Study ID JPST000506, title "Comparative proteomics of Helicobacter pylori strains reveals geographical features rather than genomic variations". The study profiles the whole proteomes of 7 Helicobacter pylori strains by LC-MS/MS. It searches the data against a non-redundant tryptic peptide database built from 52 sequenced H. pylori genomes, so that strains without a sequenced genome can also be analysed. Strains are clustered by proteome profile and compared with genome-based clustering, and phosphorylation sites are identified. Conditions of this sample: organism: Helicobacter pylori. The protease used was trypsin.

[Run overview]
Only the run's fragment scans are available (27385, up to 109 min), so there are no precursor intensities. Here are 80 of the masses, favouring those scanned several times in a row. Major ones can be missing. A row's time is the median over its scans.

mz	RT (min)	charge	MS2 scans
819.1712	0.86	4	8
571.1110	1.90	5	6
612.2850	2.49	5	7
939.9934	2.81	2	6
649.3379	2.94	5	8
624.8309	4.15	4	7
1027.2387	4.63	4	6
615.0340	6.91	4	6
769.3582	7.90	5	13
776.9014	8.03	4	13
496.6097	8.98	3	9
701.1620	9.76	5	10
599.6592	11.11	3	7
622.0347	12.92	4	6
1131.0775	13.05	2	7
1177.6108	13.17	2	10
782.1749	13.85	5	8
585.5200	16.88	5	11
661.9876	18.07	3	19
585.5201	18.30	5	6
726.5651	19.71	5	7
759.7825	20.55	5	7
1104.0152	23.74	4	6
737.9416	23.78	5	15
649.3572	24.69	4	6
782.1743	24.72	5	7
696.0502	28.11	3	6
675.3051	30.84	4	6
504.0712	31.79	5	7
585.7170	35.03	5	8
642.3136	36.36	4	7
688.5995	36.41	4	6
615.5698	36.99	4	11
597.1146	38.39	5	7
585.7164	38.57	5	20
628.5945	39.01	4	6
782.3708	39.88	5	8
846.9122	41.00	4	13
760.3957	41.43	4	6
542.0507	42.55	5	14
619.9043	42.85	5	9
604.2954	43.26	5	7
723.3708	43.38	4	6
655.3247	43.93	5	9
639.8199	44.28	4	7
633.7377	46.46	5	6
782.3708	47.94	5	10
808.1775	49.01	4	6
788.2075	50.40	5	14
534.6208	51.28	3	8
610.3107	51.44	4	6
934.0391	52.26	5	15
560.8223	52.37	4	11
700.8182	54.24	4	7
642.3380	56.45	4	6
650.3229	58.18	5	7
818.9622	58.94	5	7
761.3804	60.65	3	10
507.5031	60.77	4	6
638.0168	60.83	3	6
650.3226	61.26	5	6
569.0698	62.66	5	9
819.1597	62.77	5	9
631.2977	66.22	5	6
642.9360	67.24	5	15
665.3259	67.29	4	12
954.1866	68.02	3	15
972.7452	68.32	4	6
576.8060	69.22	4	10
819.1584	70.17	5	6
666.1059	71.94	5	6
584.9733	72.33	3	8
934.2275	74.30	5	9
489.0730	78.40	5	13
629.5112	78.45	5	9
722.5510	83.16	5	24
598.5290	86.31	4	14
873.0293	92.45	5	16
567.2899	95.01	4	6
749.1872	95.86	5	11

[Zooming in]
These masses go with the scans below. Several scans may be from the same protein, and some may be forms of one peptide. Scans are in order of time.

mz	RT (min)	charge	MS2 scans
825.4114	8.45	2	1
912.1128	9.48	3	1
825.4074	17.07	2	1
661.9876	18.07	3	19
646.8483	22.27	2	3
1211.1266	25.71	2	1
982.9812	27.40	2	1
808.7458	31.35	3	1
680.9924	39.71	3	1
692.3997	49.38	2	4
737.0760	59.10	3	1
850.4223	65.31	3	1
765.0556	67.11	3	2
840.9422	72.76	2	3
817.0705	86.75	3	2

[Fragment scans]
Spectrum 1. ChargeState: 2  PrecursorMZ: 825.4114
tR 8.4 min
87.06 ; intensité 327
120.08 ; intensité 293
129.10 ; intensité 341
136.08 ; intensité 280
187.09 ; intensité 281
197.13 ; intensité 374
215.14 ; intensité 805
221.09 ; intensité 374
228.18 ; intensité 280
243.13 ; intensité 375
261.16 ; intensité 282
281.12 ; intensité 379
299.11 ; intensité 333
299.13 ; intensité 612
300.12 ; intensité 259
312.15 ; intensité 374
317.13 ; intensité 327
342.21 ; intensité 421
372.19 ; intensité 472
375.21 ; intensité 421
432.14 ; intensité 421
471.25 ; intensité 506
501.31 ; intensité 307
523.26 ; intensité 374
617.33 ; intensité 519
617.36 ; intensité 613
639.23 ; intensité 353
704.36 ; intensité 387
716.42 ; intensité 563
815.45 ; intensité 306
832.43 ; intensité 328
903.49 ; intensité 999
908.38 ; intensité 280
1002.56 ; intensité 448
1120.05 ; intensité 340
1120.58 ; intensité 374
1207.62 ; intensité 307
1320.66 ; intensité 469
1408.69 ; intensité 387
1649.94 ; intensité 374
Peptide matches: {"EISN[Deamidated]NDFLVEILDK": "30%", "EISNN[Deamidated]DFLVEILDK": "20%", "anything else": "50%"}
Positional isomers that this scan does not fully resolve.
From: UDP-glucose 4-epimerase (AM496_02940, A0ABD4B601), if the peptide is right
Fragment assignments (best match):
| m/z | ion |
|---|---|
| 87.06 | imm N |
| 120.08 | imm F |
| 129.10 | y1-H2O |
| 215.14 | a2 |
| 243.13 | b2 |
| 617.36 | y5 |
| 704.36 | y12(2+) |
| 716.42 | y6 |
| 1320.66 | y11 |

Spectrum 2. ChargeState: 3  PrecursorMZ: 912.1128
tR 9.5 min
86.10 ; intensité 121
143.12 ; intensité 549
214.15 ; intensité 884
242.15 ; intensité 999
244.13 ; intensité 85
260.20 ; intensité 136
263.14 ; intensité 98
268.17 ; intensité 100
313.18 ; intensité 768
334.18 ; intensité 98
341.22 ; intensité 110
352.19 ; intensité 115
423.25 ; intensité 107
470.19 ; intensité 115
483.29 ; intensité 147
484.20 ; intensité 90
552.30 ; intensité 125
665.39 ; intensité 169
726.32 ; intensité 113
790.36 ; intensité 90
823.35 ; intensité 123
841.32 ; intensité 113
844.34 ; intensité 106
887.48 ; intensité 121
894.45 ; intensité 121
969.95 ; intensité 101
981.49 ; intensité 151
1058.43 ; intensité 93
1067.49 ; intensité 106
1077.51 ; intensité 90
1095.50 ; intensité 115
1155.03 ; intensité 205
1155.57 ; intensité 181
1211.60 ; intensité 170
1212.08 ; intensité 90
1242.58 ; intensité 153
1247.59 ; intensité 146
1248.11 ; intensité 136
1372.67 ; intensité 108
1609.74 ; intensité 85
Peptide matches: {"[Carbamidomethyl]-LAALGVVDSEITHEFNSNDLEYLK": "75%", "anything else": "25%"}
From: a variant or close relative of Isoleucine--tRNA ligase (ileS, P56456), if the peptide is right
Fragment assignments:
| m/z | ion |
|---|---|
| 143.12 | a1 |
| 214.15 | a2 |
| 242.15 | b2 |
| 260.20 | y2 |
| 313.18 | b3 |
| 423.25 | y3 |
| 483.29 | b5 |
| 552.30 | y4 |
| 665.39 | y5 |
| 894.45 | y7 |
| 969.95 | y16(2+) |
| 981.49 | y8 |
| 1077.51 | y9-H2O |
| 1095.50 | y9 |
| 1155.03 | y20(2+) |
| 1211.60 | y21(2+) |
| 1242.58 | y10 |
| 1609.74 | y13 |

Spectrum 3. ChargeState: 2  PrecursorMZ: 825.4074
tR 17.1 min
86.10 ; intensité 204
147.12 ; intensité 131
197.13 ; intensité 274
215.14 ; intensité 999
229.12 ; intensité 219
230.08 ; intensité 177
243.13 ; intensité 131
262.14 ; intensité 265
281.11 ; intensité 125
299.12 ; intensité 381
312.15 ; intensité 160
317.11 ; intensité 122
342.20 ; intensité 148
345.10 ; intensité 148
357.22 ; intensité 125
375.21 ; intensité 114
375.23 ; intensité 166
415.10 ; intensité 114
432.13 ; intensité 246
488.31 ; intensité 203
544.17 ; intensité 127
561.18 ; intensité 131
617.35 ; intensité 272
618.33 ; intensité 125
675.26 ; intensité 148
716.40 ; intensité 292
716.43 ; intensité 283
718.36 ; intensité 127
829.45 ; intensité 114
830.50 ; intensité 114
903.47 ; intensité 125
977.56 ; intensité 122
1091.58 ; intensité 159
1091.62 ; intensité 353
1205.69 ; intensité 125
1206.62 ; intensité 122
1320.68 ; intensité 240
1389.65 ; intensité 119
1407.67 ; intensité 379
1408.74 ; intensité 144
Peptide matches: {"EISNN[Deamidated]DFLVEILDK": "45%", "anything else": "55%"}
From: UDP-glucose 4-epimerase (AM496_02940, A0ABD4B601), if the peptide is right
Fragment assignments:
| m/z | ion |
|---|---|
| 147.12 | y1 |
| 215.14 | a2 |
| 229.12 | int(VE) |
| 243.13 | b2 |
| 262.14 | y2 |
| 312.15 | b3-H2O |
| 317.11 | int(SNN[Deamidated]) |
| 342.20 | int(LVE) |
| 357.22 | y3-H2O |
| 375.23 | y3 |
| 488.31 | y4 |
| 617.35 | y5 |
| 716.43 | y6 |
| 1091.62 | y9 |
| 1206.62 | y10 |
| 1320.68 | y11 |
| 1407.67 | y12 |

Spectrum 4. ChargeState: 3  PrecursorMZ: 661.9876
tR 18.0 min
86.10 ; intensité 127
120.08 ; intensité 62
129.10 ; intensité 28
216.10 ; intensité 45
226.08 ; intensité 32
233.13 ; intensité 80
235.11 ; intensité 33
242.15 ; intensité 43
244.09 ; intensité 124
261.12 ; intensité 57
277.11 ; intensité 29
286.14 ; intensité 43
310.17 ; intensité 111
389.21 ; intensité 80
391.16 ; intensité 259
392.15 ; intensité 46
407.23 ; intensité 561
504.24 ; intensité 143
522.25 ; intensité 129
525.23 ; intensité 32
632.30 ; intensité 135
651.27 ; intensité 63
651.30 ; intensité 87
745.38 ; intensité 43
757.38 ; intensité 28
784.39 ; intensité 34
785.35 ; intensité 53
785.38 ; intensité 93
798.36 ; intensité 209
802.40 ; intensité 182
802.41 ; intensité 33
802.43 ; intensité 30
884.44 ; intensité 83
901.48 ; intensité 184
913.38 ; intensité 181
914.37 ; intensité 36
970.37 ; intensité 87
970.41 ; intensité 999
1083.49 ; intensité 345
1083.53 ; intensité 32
Peptide matches: {"NEFLQLGVLGDFEDPYK": "99%"}
From: Isoleucine--tRNA ligase (ileS, P56456)
Fragment assignments:
| m/z | ion |
|---|---|
| 120.08 | imm F |
| 216.10 | a2 |
| 226.08 | b2-H2O |
| 233.13 | int(PY-CO) |
| 242.15 | int(LQ) |
| 244.09 | b2 |
| 261.12 | int(PY) |
| 277.11 | int(EF) |
| 286.14 | int(LGD) |
| 310.17 | y2 |
| 389.21 | y3-H2O |
| 391.16 | b3 |
| 407.23 | y3 |
| 504.24 | b4 |
| 522.25 | y4 |
| 632.30 | b5 |
| 651.30 | y5 |
| 745.38 | b6 |
| 784.39 | b7-H2O |
| 785.38 | b7-NH3 |
| 798.36 | y6 |
| 802.41 | b7 |
| 884.44 | b8-NH3 |
| 901.48 | b8 |
| 913.38 | y7 |
| 970.41 | y8 |
| 1083.49 | y9 |

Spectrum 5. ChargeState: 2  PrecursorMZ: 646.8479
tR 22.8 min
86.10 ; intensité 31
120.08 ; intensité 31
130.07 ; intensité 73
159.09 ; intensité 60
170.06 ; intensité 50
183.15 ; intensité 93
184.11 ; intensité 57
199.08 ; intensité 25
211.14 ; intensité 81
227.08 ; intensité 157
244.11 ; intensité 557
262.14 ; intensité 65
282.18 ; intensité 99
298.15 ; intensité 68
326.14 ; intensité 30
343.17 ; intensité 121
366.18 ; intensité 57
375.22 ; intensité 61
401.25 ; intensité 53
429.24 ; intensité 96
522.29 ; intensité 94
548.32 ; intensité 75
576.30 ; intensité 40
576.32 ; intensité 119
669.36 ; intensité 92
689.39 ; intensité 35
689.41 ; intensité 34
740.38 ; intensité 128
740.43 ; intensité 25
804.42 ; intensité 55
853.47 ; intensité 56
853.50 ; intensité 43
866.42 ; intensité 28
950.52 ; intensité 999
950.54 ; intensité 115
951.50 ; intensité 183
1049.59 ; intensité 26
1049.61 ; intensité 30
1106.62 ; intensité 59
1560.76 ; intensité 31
Peptide matches: {"WGVPLAFFIDK": "99%"}
From: Isoleucine--tRNA ligase (ileS, P56456)
Fragment assignments:
| m/z | ion |
|---|---|
| 86.10 | imm L/I |
| 120.08 | imm F |
| 159.09 | imm W |
| 244.11 | b2 |
| 262.14 | y2 |
| 282.18 | int(PLA) |
| 343.17 | b3 |
| 366.18 | int(AFF) |
| 375.22 | y3 |
| 429.24 | int(PLAF) |
| 522.29 | y4 |
| 669.36 | y5 |
| 853.47 | y7 |
| 950.52 | y8 |
| 1049.61 | y9 |
| 1106.62 | y10 |

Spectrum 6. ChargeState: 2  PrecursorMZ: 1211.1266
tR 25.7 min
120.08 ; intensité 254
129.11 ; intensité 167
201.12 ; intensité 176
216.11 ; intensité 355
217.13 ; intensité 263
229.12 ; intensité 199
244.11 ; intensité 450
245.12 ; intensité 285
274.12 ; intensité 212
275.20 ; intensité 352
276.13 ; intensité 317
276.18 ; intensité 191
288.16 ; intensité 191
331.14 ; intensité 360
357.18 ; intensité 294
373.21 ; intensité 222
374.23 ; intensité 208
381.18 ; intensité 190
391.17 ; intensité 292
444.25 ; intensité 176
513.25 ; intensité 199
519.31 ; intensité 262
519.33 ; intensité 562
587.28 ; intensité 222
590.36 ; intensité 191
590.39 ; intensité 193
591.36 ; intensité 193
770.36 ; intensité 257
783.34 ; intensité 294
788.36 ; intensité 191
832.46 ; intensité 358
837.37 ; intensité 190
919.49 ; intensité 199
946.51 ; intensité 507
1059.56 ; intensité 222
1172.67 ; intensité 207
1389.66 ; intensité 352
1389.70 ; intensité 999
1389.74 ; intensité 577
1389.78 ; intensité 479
Peptide matches: {"GWFQSSLLIGC[Carbamidomethyl]ILNNQAPFKK": "45%", "GWFQSSLLLGC[Carbamidomethyl]ILNNQAPFKK": "45%"}
Leucine and isoleucine cannot be told apart here.
From: a variant or close relative of Isoleucine--tRNA ligase (ileS, P56456)
Fragment assignments (best match):
| m/z | ion |
|---|---|
| 120.08 | imm F |
| 244.11 | b2 |
| 275.20 | y2 |
| 391.17 | b3 |
| 519.33 | y4 |
| 590.36 | y5 |
| 788.36 | b7-H2O |
| 832.46 | y7 |
| 946.51 | y8 |
| 1172.67 | y10 |
| 1389.74 | y12 |

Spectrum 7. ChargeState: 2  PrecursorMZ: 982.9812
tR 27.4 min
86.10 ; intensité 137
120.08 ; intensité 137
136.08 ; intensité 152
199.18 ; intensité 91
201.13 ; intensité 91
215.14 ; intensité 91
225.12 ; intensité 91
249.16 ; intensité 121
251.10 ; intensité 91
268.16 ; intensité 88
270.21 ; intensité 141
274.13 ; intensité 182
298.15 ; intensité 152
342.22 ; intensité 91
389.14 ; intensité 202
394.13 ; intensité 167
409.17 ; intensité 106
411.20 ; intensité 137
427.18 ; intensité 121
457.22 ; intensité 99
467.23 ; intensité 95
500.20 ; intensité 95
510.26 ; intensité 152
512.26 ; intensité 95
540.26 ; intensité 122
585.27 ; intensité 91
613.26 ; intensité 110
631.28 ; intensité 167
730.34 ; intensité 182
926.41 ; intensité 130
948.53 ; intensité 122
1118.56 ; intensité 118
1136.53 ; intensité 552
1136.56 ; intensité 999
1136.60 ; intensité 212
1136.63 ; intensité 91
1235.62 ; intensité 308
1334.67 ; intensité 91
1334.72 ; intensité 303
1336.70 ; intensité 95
Peptide matches: {"ELDC[Carbamidomethyl]IVVPILGMDTSFR": "90%"}
From: 5-formyltetrahydrofolate cyclo-ligase (B0X56_01045, A0ABD6QYP8)
Fragment assignments:
| m/z | ion |
|---|---|
| 120.08 | imm F |
| 215.14 | a2 |
| 225.12 | b2-H2O |
| 389.14 | int(LDC[Carbamidomethyl]) |
| 510.26 | y4 |
| 613.26 | b5-H2O |
| 631.28 | b5 |
| 730.34 | b6 |
| 1118.56 | y10-H2O |
| 1136.56 | y10 |
| 1235.62 | y11 |
| 1334.72 | y12 |

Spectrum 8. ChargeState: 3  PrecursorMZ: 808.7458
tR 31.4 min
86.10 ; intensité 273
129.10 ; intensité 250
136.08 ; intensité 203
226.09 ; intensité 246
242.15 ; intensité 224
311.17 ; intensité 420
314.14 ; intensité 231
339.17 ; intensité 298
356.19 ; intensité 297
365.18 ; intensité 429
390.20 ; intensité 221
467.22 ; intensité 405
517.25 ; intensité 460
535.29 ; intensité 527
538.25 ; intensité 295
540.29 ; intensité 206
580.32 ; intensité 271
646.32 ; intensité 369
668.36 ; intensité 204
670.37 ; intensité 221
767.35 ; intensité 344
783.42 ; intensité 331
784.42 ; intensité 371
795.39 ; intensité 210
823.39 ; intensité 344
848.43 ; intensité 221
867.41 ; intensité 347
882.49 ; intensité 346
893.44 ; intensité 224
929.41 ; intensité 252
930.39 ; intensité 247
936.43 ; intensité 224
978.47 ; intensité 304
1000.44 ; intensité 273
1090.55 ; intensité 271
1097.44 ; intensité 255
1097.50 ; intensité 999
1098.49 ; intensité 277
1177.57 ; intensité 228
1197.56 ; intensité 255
Peptide matches: {"[Gln->pyro-Glu]-QNIQLNQALIQSLENAQGLM[Oxidation]AK": "90%"}
From: Chaperone protein ClpB (clpB, P71404)
Fragment assignments:
| m/z | ion |
|---|---|
| 86.10 | imm L/I |
| 226.09 | b2 |
| 311.17 | a3 |
| 339.17 | b3 |
| 356.19 | int(NIQ) |
| 365.18 | y3 |
| 467.22 | b4 |
| 535.29 | y5 |
| 580.32 | b5 |
| 646.32 | y6-NH3 |
| 848.43 | y8 |
| 893.44 | b8 |
| 1090.55 | y10 |
| 1177.57 | y11 |

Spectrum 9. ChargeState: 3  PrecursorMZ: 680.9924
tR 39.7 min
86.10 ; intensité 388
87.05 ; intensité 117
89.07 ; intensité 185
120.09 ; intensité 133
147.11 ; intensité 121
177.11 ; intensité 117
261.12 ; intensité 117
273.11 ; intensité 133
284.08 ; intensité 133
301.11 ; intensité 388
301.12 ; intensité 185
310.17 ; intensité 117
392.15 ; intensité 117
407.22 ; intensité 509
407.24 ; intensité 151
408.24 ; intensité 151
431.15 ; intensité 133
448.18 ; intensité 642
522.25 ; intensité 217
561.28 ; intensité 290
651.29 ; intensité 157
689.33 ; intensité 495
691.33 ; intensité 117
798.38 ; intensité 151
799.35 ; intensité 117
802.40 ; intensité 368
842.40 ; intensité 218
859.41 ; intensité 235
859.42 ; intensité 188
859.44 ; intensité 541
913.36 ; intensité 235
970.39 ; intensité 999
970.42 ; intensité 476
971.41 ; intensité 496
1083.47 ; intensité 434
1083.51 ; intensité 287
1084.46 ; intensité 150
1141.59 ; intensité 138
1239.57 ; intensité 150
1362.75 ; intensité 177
Relative to scan 4, the neutral mass is about 57.01 Da heavier. Recurring here: scan 4's y2, y3, y4, y5, y6, y8 and y9. Shifted by that mass: that scan's b2 to 301.11, b6 to 802.40, b7 to 859.44.
Peptide matches: {"[Carbamidomethyl]-NEFLQLGVLGDFEDPYK": "70%", "anything else": "30%"}
From: Isoleucine--tRNA ligase (ileS, P56456), if the peptide is right
Fragment assignments:
| m/z | ion |
|---|---|
| 284.08 | b2-NH3 |
| 301.11 | b2 |
| 310.17 | y2 |
| 407.24 | y3 |
| 431.15 | b3-NH3 |
| 448.18 | b3 |
| 522.25 | y4 |
| 561.28 | b4 |
| 651.29 | y5 |
| 689.33 | b5 |
| 798.38 | y6 |
| 802.40 | b6 |
| 842.40 | b7-NH3 |
| 859.44 | b7 |
| 970.42 | y8 |
| 1083.51 | y9 |
| 1239.57 | y11 |

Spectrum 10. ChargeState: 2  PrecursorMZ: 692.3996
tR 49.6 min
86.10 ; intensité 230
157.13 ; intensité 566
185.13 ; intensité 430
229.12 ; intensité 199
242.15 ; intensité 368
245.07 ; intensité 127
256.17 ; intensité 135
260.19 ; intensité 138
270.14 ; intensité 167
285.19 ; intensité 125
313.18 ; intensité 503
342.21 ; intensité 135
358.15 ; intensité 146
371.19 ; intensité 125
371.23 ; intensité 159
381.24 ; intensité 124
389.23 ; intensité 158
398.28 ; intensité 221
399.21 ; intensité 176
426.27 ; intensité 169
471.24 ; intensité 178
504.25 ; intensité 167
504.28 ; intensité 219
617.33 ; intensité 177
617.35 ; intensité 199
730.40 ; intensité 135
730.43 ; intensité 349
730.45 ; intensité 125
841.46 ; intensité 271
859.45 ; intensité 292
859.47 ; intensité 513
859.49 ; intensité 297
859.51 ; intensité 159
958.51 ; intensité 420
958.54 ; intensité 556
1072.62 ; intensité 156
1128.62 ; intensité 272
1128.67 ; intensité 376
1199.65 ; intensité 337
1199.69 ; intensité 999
Peptide matches: {"AIAGLVEILDELK": "99%"}
From: Adenosylmethionine-8-amino-7-oxononanoate aminotransferase (bioA, A0A438PS10)
Fragment assignments:
| m/z | ion |
|---|---|
| 157.13 | a2 |
| 185.13 | b2 |
| 229.12 | int(VE) |
| 242.15 | int(IAG) |
| 245.07 | int(DE) |
| 256.17 | b3 |
| 260.19 | y2 |
| 285.19 | a4 |
| 313.18 | b4 |
| 371.23 | y3-H2O |
| 389.23 | y3 |
| 398.28 | a5 |
| 426.27 | b5 |
| 471.24 | int(EILD) |
| 617.35 | y5 |
| 730.43 | y6 |
| 841.46 | y7-H2O |
| 859.47 | y7 |
| 958.54 | y8 |
| 1128.67 | y10 |
| 1199.69 | y11 |

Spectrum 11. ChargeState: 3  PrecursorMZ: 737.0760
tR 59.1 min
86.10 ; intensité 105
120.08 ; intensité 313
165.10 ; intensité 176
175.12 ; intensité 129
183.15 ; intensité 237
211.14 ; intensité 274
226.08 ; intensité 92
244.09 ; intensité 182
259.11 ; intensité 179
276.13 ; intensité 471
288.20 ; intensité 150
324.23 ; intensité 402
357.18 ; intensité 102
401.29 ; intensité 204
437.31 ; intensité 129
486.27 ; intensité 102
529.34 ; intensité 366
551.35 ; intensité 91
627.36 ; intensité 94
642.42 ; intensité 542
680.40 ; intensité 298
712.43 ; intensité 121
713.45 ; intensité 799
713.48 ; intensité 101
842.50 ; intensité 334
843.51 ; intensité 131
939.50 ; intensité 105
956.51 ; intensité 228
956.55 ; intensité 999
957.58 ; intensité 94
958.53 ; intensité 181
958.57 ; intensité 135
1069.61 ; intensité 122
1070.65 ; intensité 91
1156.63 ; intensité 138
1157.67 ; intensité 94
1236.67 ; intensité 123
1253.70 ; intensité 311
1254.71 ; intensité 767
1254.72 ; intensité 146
Peptide matches: {"FQPILLNEPSINEALQILR isolated at M+1": "85%", "FQPILLN[Deamidated]EPSINEALQILR": "5%"}
A deamidated peptide is hard to tell from a heavier isotope of the unmodified one.
From: Chaperone protein ClpB (clpB, P71404)
Fragment assignments (best match):
| m/z | ion |
|---|---|
| 120.08 | imm F |
| 175.12 | y1 |
| 183.15 | int(PI-CO) |
| 211.14 | int(PI) |
| 226.08 | int(NE-H2O) |
| 244.09 | int(NE) |
| 259.11 | b2-NH3 |
| 276.13 | b2 |
| 288.20 | y2 |
| 324.23 | int(PIL) |
| 357.18 | int(LNE) |
| 401.29 | y3 |
| 437.31 | int(PILL) |
| 486.27 | b4 |
| 529.34 | y4 |
| 551.35 | int(PILLN) |
| 627.36 | y11(2+) |
| 642.42 | y5 |
| 680.40 | int(PILLNE) |
| 712.43 | b6 |
| 713.45 | y6 |
| 842.50 | y7 |
| 939.50 | y8-NH3 |
| 956.55 | y8 |
| 958.53 | y17-NH3(2+) |
| 1069.61 | y9 |
| 1236.67 | y11-NH3 |
| 1253.70 | y11 |
| 1254.71 | y11 iso1 |

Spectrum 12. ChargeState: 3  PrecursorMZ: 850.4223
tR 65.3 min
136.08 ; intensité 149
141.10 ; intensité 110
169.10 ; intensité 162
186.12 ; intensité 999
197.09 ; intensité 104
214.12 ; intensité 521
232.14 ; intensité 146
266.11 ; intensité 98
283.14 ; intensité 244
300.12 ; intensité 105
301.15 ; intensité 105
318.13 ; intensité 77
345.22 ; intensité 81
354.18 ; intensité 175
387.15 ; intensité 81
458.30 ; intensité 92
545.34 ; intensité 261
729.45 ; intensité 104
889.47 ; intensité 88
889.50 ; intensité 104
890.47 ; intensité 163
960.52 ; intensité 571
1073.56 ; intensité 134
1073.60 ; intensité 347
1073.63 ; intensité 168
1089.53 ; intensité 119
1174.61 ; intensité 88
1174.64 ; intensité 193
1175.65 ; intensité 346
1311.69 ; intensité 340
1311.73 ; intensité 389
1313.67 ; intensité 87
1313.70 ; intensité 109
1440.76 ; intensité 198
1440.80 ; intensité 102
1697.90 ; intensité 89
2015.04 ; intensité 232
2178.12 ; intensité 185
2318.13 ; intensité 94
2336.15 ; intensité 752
Peptide matches: {"NVSAYSTESVAQHTLAC[Carbamidomethyl]ALSLLGR isolated at M+1": "60%", "NVSAYSTESVAQ[Deamidated]HTLAC[Carbamidomethyl]ALSLLGR": "30%"}
A deamidated peptide is hard to tell from a heavier isotope of the unmodified one.
From: D-2-hydroxyacid dehydrogenase (EGM89_02125, A0AB74KMP9)
Fragment assignments (best match):
| m/z | ion |
|---|---|
| 136.08 | imm Y |
| 186.12 | a2 |
| 197.09 | b2-NH3 |
| 214.12 | b2 |
| 232.14 | y2 |
| 283.14 | b3-H2O |
| 300.12 | int(STE-H2O) |
| 301.15 | b3 |
| 318.13 | int(STE) |
| 345.22 | y3 |
| 354.18 | b4-H2O |
| 458.30 | y4 |
| 545.34 | y5 |
| 729.45 | y7 |
| 889.50 | y8 |
| 960.52 | y9 |
| 1073.60 | y10 |
| 1174.64 | y11 |
| 1175.65 | y11 iso1 |
| 1311.73 | y12 |
| 2318.13 | y22-NH3 |

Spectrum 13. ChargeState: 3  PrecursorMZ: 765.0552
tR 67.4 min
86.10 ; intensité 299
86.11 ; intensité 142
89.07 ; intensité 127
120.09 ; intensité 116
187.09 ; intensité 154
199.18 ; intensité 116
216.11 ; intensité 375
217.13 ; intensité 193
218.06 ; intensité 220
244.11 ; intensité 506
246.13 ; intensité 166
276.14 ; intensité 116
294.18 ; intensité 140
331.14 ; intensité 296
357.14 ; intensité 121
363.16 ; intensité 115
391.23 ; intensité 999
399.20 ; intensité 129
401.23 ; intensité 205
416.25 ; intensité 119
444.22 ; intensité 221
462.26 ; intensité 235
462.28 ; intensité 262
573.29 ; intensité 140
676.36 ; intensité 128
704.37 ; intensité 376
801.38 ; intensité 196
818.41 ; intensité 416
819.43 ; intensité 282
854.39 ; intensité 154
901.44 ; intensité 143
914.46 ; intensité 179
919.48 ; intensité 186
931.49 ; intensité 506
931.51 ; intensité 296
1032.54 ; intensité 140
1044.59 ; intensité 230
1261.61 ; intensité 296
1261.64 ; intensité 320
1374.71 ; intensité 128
Peptide matches: {"GWFQSSLLIGC[Carbamidomethyl]ILNNQAPFK": "50%", "GWFQSSLLLGC[Carbamidomethyl]ILNNQAPFK": "50%"}
Leucine and isoleucine cannot be told apart here.
From: a variant or close relative of Isoleucine--tRNA ligase (ileS, P56456)
Fragment assignments (best match):
| m/z | ion |
|---|---|
| 216.11 | a2 |
| 244.11 | b2 |
| 294.18 | y2 |
| 331.14 | int(IGC[Carbamidomethyl]) |
| 391.23 | y3 |
| 462.28 | y4 |
| 573.29 | y5-NH3 |
| 704.37 | y6 |
| 801.38 | y7-NH3 |
| 818.41 | y7 |
| 901.44 | b8-H2O |
| 914.46 | y8-NH3 |
| 919.48 | b8 |
| 931.49 | y8 |
| 1032.54 | b9 |
| 1044.59 | y9 |
| 1261.64 | y11 |
| 1374.71 | y12 |

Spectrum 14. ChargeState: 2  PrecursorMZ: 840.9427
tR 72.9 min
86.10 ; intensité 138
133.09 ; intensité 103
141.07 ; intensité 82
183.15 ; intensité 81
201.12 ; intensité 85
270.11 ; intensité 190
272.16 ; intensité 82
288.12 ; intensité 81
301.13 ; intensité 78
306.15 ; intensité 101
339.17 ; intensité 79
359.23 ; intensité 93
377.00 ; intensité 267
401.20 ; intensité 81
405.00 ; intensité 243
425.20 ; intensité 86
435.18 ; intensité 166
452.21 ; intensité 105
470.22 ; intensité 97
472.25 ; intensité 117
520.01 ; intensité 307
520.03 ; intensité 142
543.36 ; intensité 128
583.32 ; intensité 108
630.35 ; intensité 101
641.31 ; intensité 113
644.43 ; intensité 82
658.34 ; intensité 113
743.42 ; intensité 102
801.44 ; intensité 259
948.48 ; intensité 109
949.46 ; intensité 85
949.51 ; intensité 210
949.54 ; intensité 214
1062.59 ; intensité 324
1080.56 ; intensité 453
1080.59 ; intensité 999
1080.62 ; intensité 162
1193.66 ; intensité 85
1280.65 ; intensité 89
Peptide matches: {"GTELSLPLFNWLYK": "90%"}
From: Sodium:calcium antiporter (RGC53_02215, A0AAW8XC22)
Fragment assignments:
| m/z | ion |
|---|---|
| 141.07 | b2-H2O |
| 270.11 | b3-H2O |
| 288.12 | b3 |
| 401.20 | b4 |
| 470.22 | b5-H2O |
| 583.32 | b6-H2O |
| 658.34 | int(PLFNW) |
| 1080.59 | y8 |
| 1193.66 | y9 |

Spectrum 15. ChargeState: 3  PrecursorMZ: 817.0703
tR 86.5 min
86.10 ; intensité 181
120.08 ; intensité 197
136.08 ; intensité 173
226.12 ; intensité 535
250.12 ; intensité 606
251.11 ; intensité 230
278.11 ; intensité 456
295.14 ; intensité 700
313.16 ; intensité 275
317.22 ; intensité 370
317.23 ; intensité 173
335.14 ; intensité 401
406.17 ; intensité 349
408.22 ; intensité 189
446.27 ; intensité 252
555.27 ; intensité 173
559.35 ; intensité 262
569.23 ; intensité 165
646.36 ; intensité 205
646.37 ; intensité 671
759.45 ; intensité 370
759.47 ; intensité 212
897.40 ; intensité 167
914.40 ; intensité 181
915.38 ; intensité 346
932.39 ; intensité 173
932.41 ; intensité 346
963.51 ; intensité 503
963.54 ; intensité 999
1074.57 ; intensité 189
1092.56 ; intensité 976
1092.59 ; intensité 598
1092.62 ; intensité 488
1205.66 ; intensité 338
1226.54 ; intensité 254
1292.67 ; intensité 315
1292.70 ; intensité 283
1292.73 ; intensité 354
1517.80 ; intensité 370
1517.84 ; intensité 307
Peptide matches: {"NYGAYSYLPQSIEGFLSLEGLK": "99%"}
From: Demethylmenaquinone methyltransferase (menG, O26017)
Fragment assignments:
| m/z | ion |
|---|---|
| 120.08 | imm F |
| 136.08 | imm Y |
| 226.12 | int(PQ) |
| 250.12 | a2 |
| 278.11 | b2 |
| 317.22 | y3 |
| 335.14 | b3 |
| 406.17 | b4 |
| 446.27 | y4 |
| 555.27 | int(PQSIE) |
| 559.35 | y5 |
| 569.23 | b5 |
| 646.37 | y6 |
| 759.45 | y7 |
| 914.40 | b8-H2O |
| 915.38 | b8-NH3 |
| 932.41 | b8 |
| 963.54 | y9 |
| 1074.57 | y10-H2O |
| 1092.59 | y10 |
| 1205.66 | y11 |
| 1226.54 | b11-H2O |
| 1292.70 | y12 |
| 1517.80 | y14 |

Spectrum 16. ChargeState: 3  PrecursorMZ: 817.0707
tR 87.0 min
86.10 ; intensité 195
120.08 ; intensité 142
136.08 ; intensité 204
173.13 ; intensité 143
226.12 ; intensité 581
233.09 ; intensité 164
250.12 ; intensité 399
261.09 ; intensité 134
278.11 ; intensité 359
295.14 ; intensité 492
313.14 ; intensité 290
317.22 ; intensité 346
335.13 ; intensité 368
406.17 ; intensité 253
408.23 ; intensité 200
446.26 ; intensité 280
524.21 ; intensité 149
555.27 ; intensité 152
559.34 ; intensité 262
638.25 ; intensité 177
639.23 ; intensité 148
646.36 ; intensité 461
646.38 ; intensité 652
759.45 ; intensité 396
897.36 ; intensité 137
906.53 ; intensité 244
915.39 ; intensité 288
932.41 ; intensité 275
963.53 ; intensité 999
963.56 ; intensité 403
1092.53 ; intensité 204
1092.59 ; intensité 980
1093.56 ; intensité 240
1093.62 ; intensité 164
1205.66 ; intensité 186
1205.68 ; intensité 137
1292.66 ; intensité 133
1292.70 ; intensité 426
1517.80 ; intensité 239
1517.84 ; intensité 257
The same precursor as scan 15. The peaks in common include that scan's y3, y4, y6, y7, y9, y10, y11 and y12.
Peptide matches: {"NYGAYSYLPQSIEGFLSLEGLK": "99%"}
From: Demethylmenaquinone methyltransferase (menG, O26017)
Fragment assignments:
| m/z | ion |
|---|---|
| 120.08 | imm F |
| 250.12 | a2 |
| 261.09 | b2-NH3 |
| 278.11 | b2 |
| 317.22 | y3 |
| 335.13 | b3 |
| 406.17 | b4 |
| 446.26 | y4 |
| 559.34 | y5 |
| 638.25 | b6-H2O |
| 639.23 | b6-NH3 |
| 646.38 | y6 |
| 759.45 | y7 |
| 906.53 | y8 |
| 915.39 | b8-NH3 |
| 932.41 | b8 |
| 963.56 | y9 |
| 1092.59 | y10 |
| 1205.68 | y11 |
| 1292.70 | y12 |
| 1517.84 | y14 |

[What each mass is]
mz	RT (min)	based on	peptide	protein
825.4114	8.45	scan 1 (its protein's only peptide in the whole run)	EISN[Deamidated]NDFLVEILDK (only a guess)	UDP-glucose 4-epimerase (A0ABD4B601), if the peptide is right (rests on one peptide)
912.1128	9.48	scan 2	[Carbamidomethyl]-LAALGVVDSEITHEFNSNDLEYLK (uncertain)	a variant or close relative of ileS, if the peptide is right
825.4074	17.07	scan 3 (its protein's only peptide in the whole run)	EISNN[Deamidated]DFLVEILDK (only a guess)	UDP-glucose 4-epimerase (A0ABD4B601), if the peptide is right (rests on one peptide)
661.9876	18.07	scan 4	NEFLQLGVLGDFEDPYK	ileS
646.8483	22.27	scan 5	WGVPLAFFIDK	ileS
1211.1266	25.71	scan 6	GWFQSSLLIGC[Carbamidomethyl]ILNNQAPFKK (I or L uncertain)	a variant or close relative of ileS
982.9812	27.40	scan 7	ELDC[Carbamidomethyl]IVVPILGMDTSFR	5-formyltetrahydrofolate cyclo-ligase (A0ABD6QYP8)
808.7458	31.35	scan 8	[Gln->pyro-Glu]-QNIQLNQALIQSLENAQGLM[Oxidation]AK	clpB
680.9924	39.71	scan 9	[Carbamidomethyl]-NEFLQLGVLGDFEDPYK (uncertain)	ileS, if the peptide is right
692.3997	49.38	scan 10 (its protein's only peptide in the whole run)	AIAGLVEILDELK	bioA (rests on one peptide)
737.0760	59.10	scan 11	FQPILLNEPSINEALQILR isolated at M+1	clpB
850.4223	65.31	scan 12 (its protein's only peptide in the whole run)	NVSAYSTESVAQHTLAC[Carbamidomethyl]ALSLLGR isolated at M+1 (uncertain)	D-2-hydroxyacid dehydrogenase (A0AB74KMP9) (rests on one peptide)
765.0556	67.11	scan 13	GWFQSSLLIGC[Carbamidomethyl]ILNNQAPFK (I or L uncertain)	a variant or close relative of ileS
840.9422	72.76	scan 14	GTELSLPLFNWLYK	Sodium:calcium antiporter (A0AAW8XC22)
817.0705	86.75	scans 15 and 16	NYGAYSYLPQSIEGFLSLEGLK	menG

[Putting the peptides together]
- Scans 4, 5, 6 and 13: 4 peptides of Isoleucine--tRNA ligase (ileS, P56456) or of its close relatives. Scans 2 and 9 may belong here too.
- Scans 8 and 11: 2 peptides of Chaperone protein ClpB (clpB, P71404). These scans cover residues 81-102 and 330-348 of its 856 residues.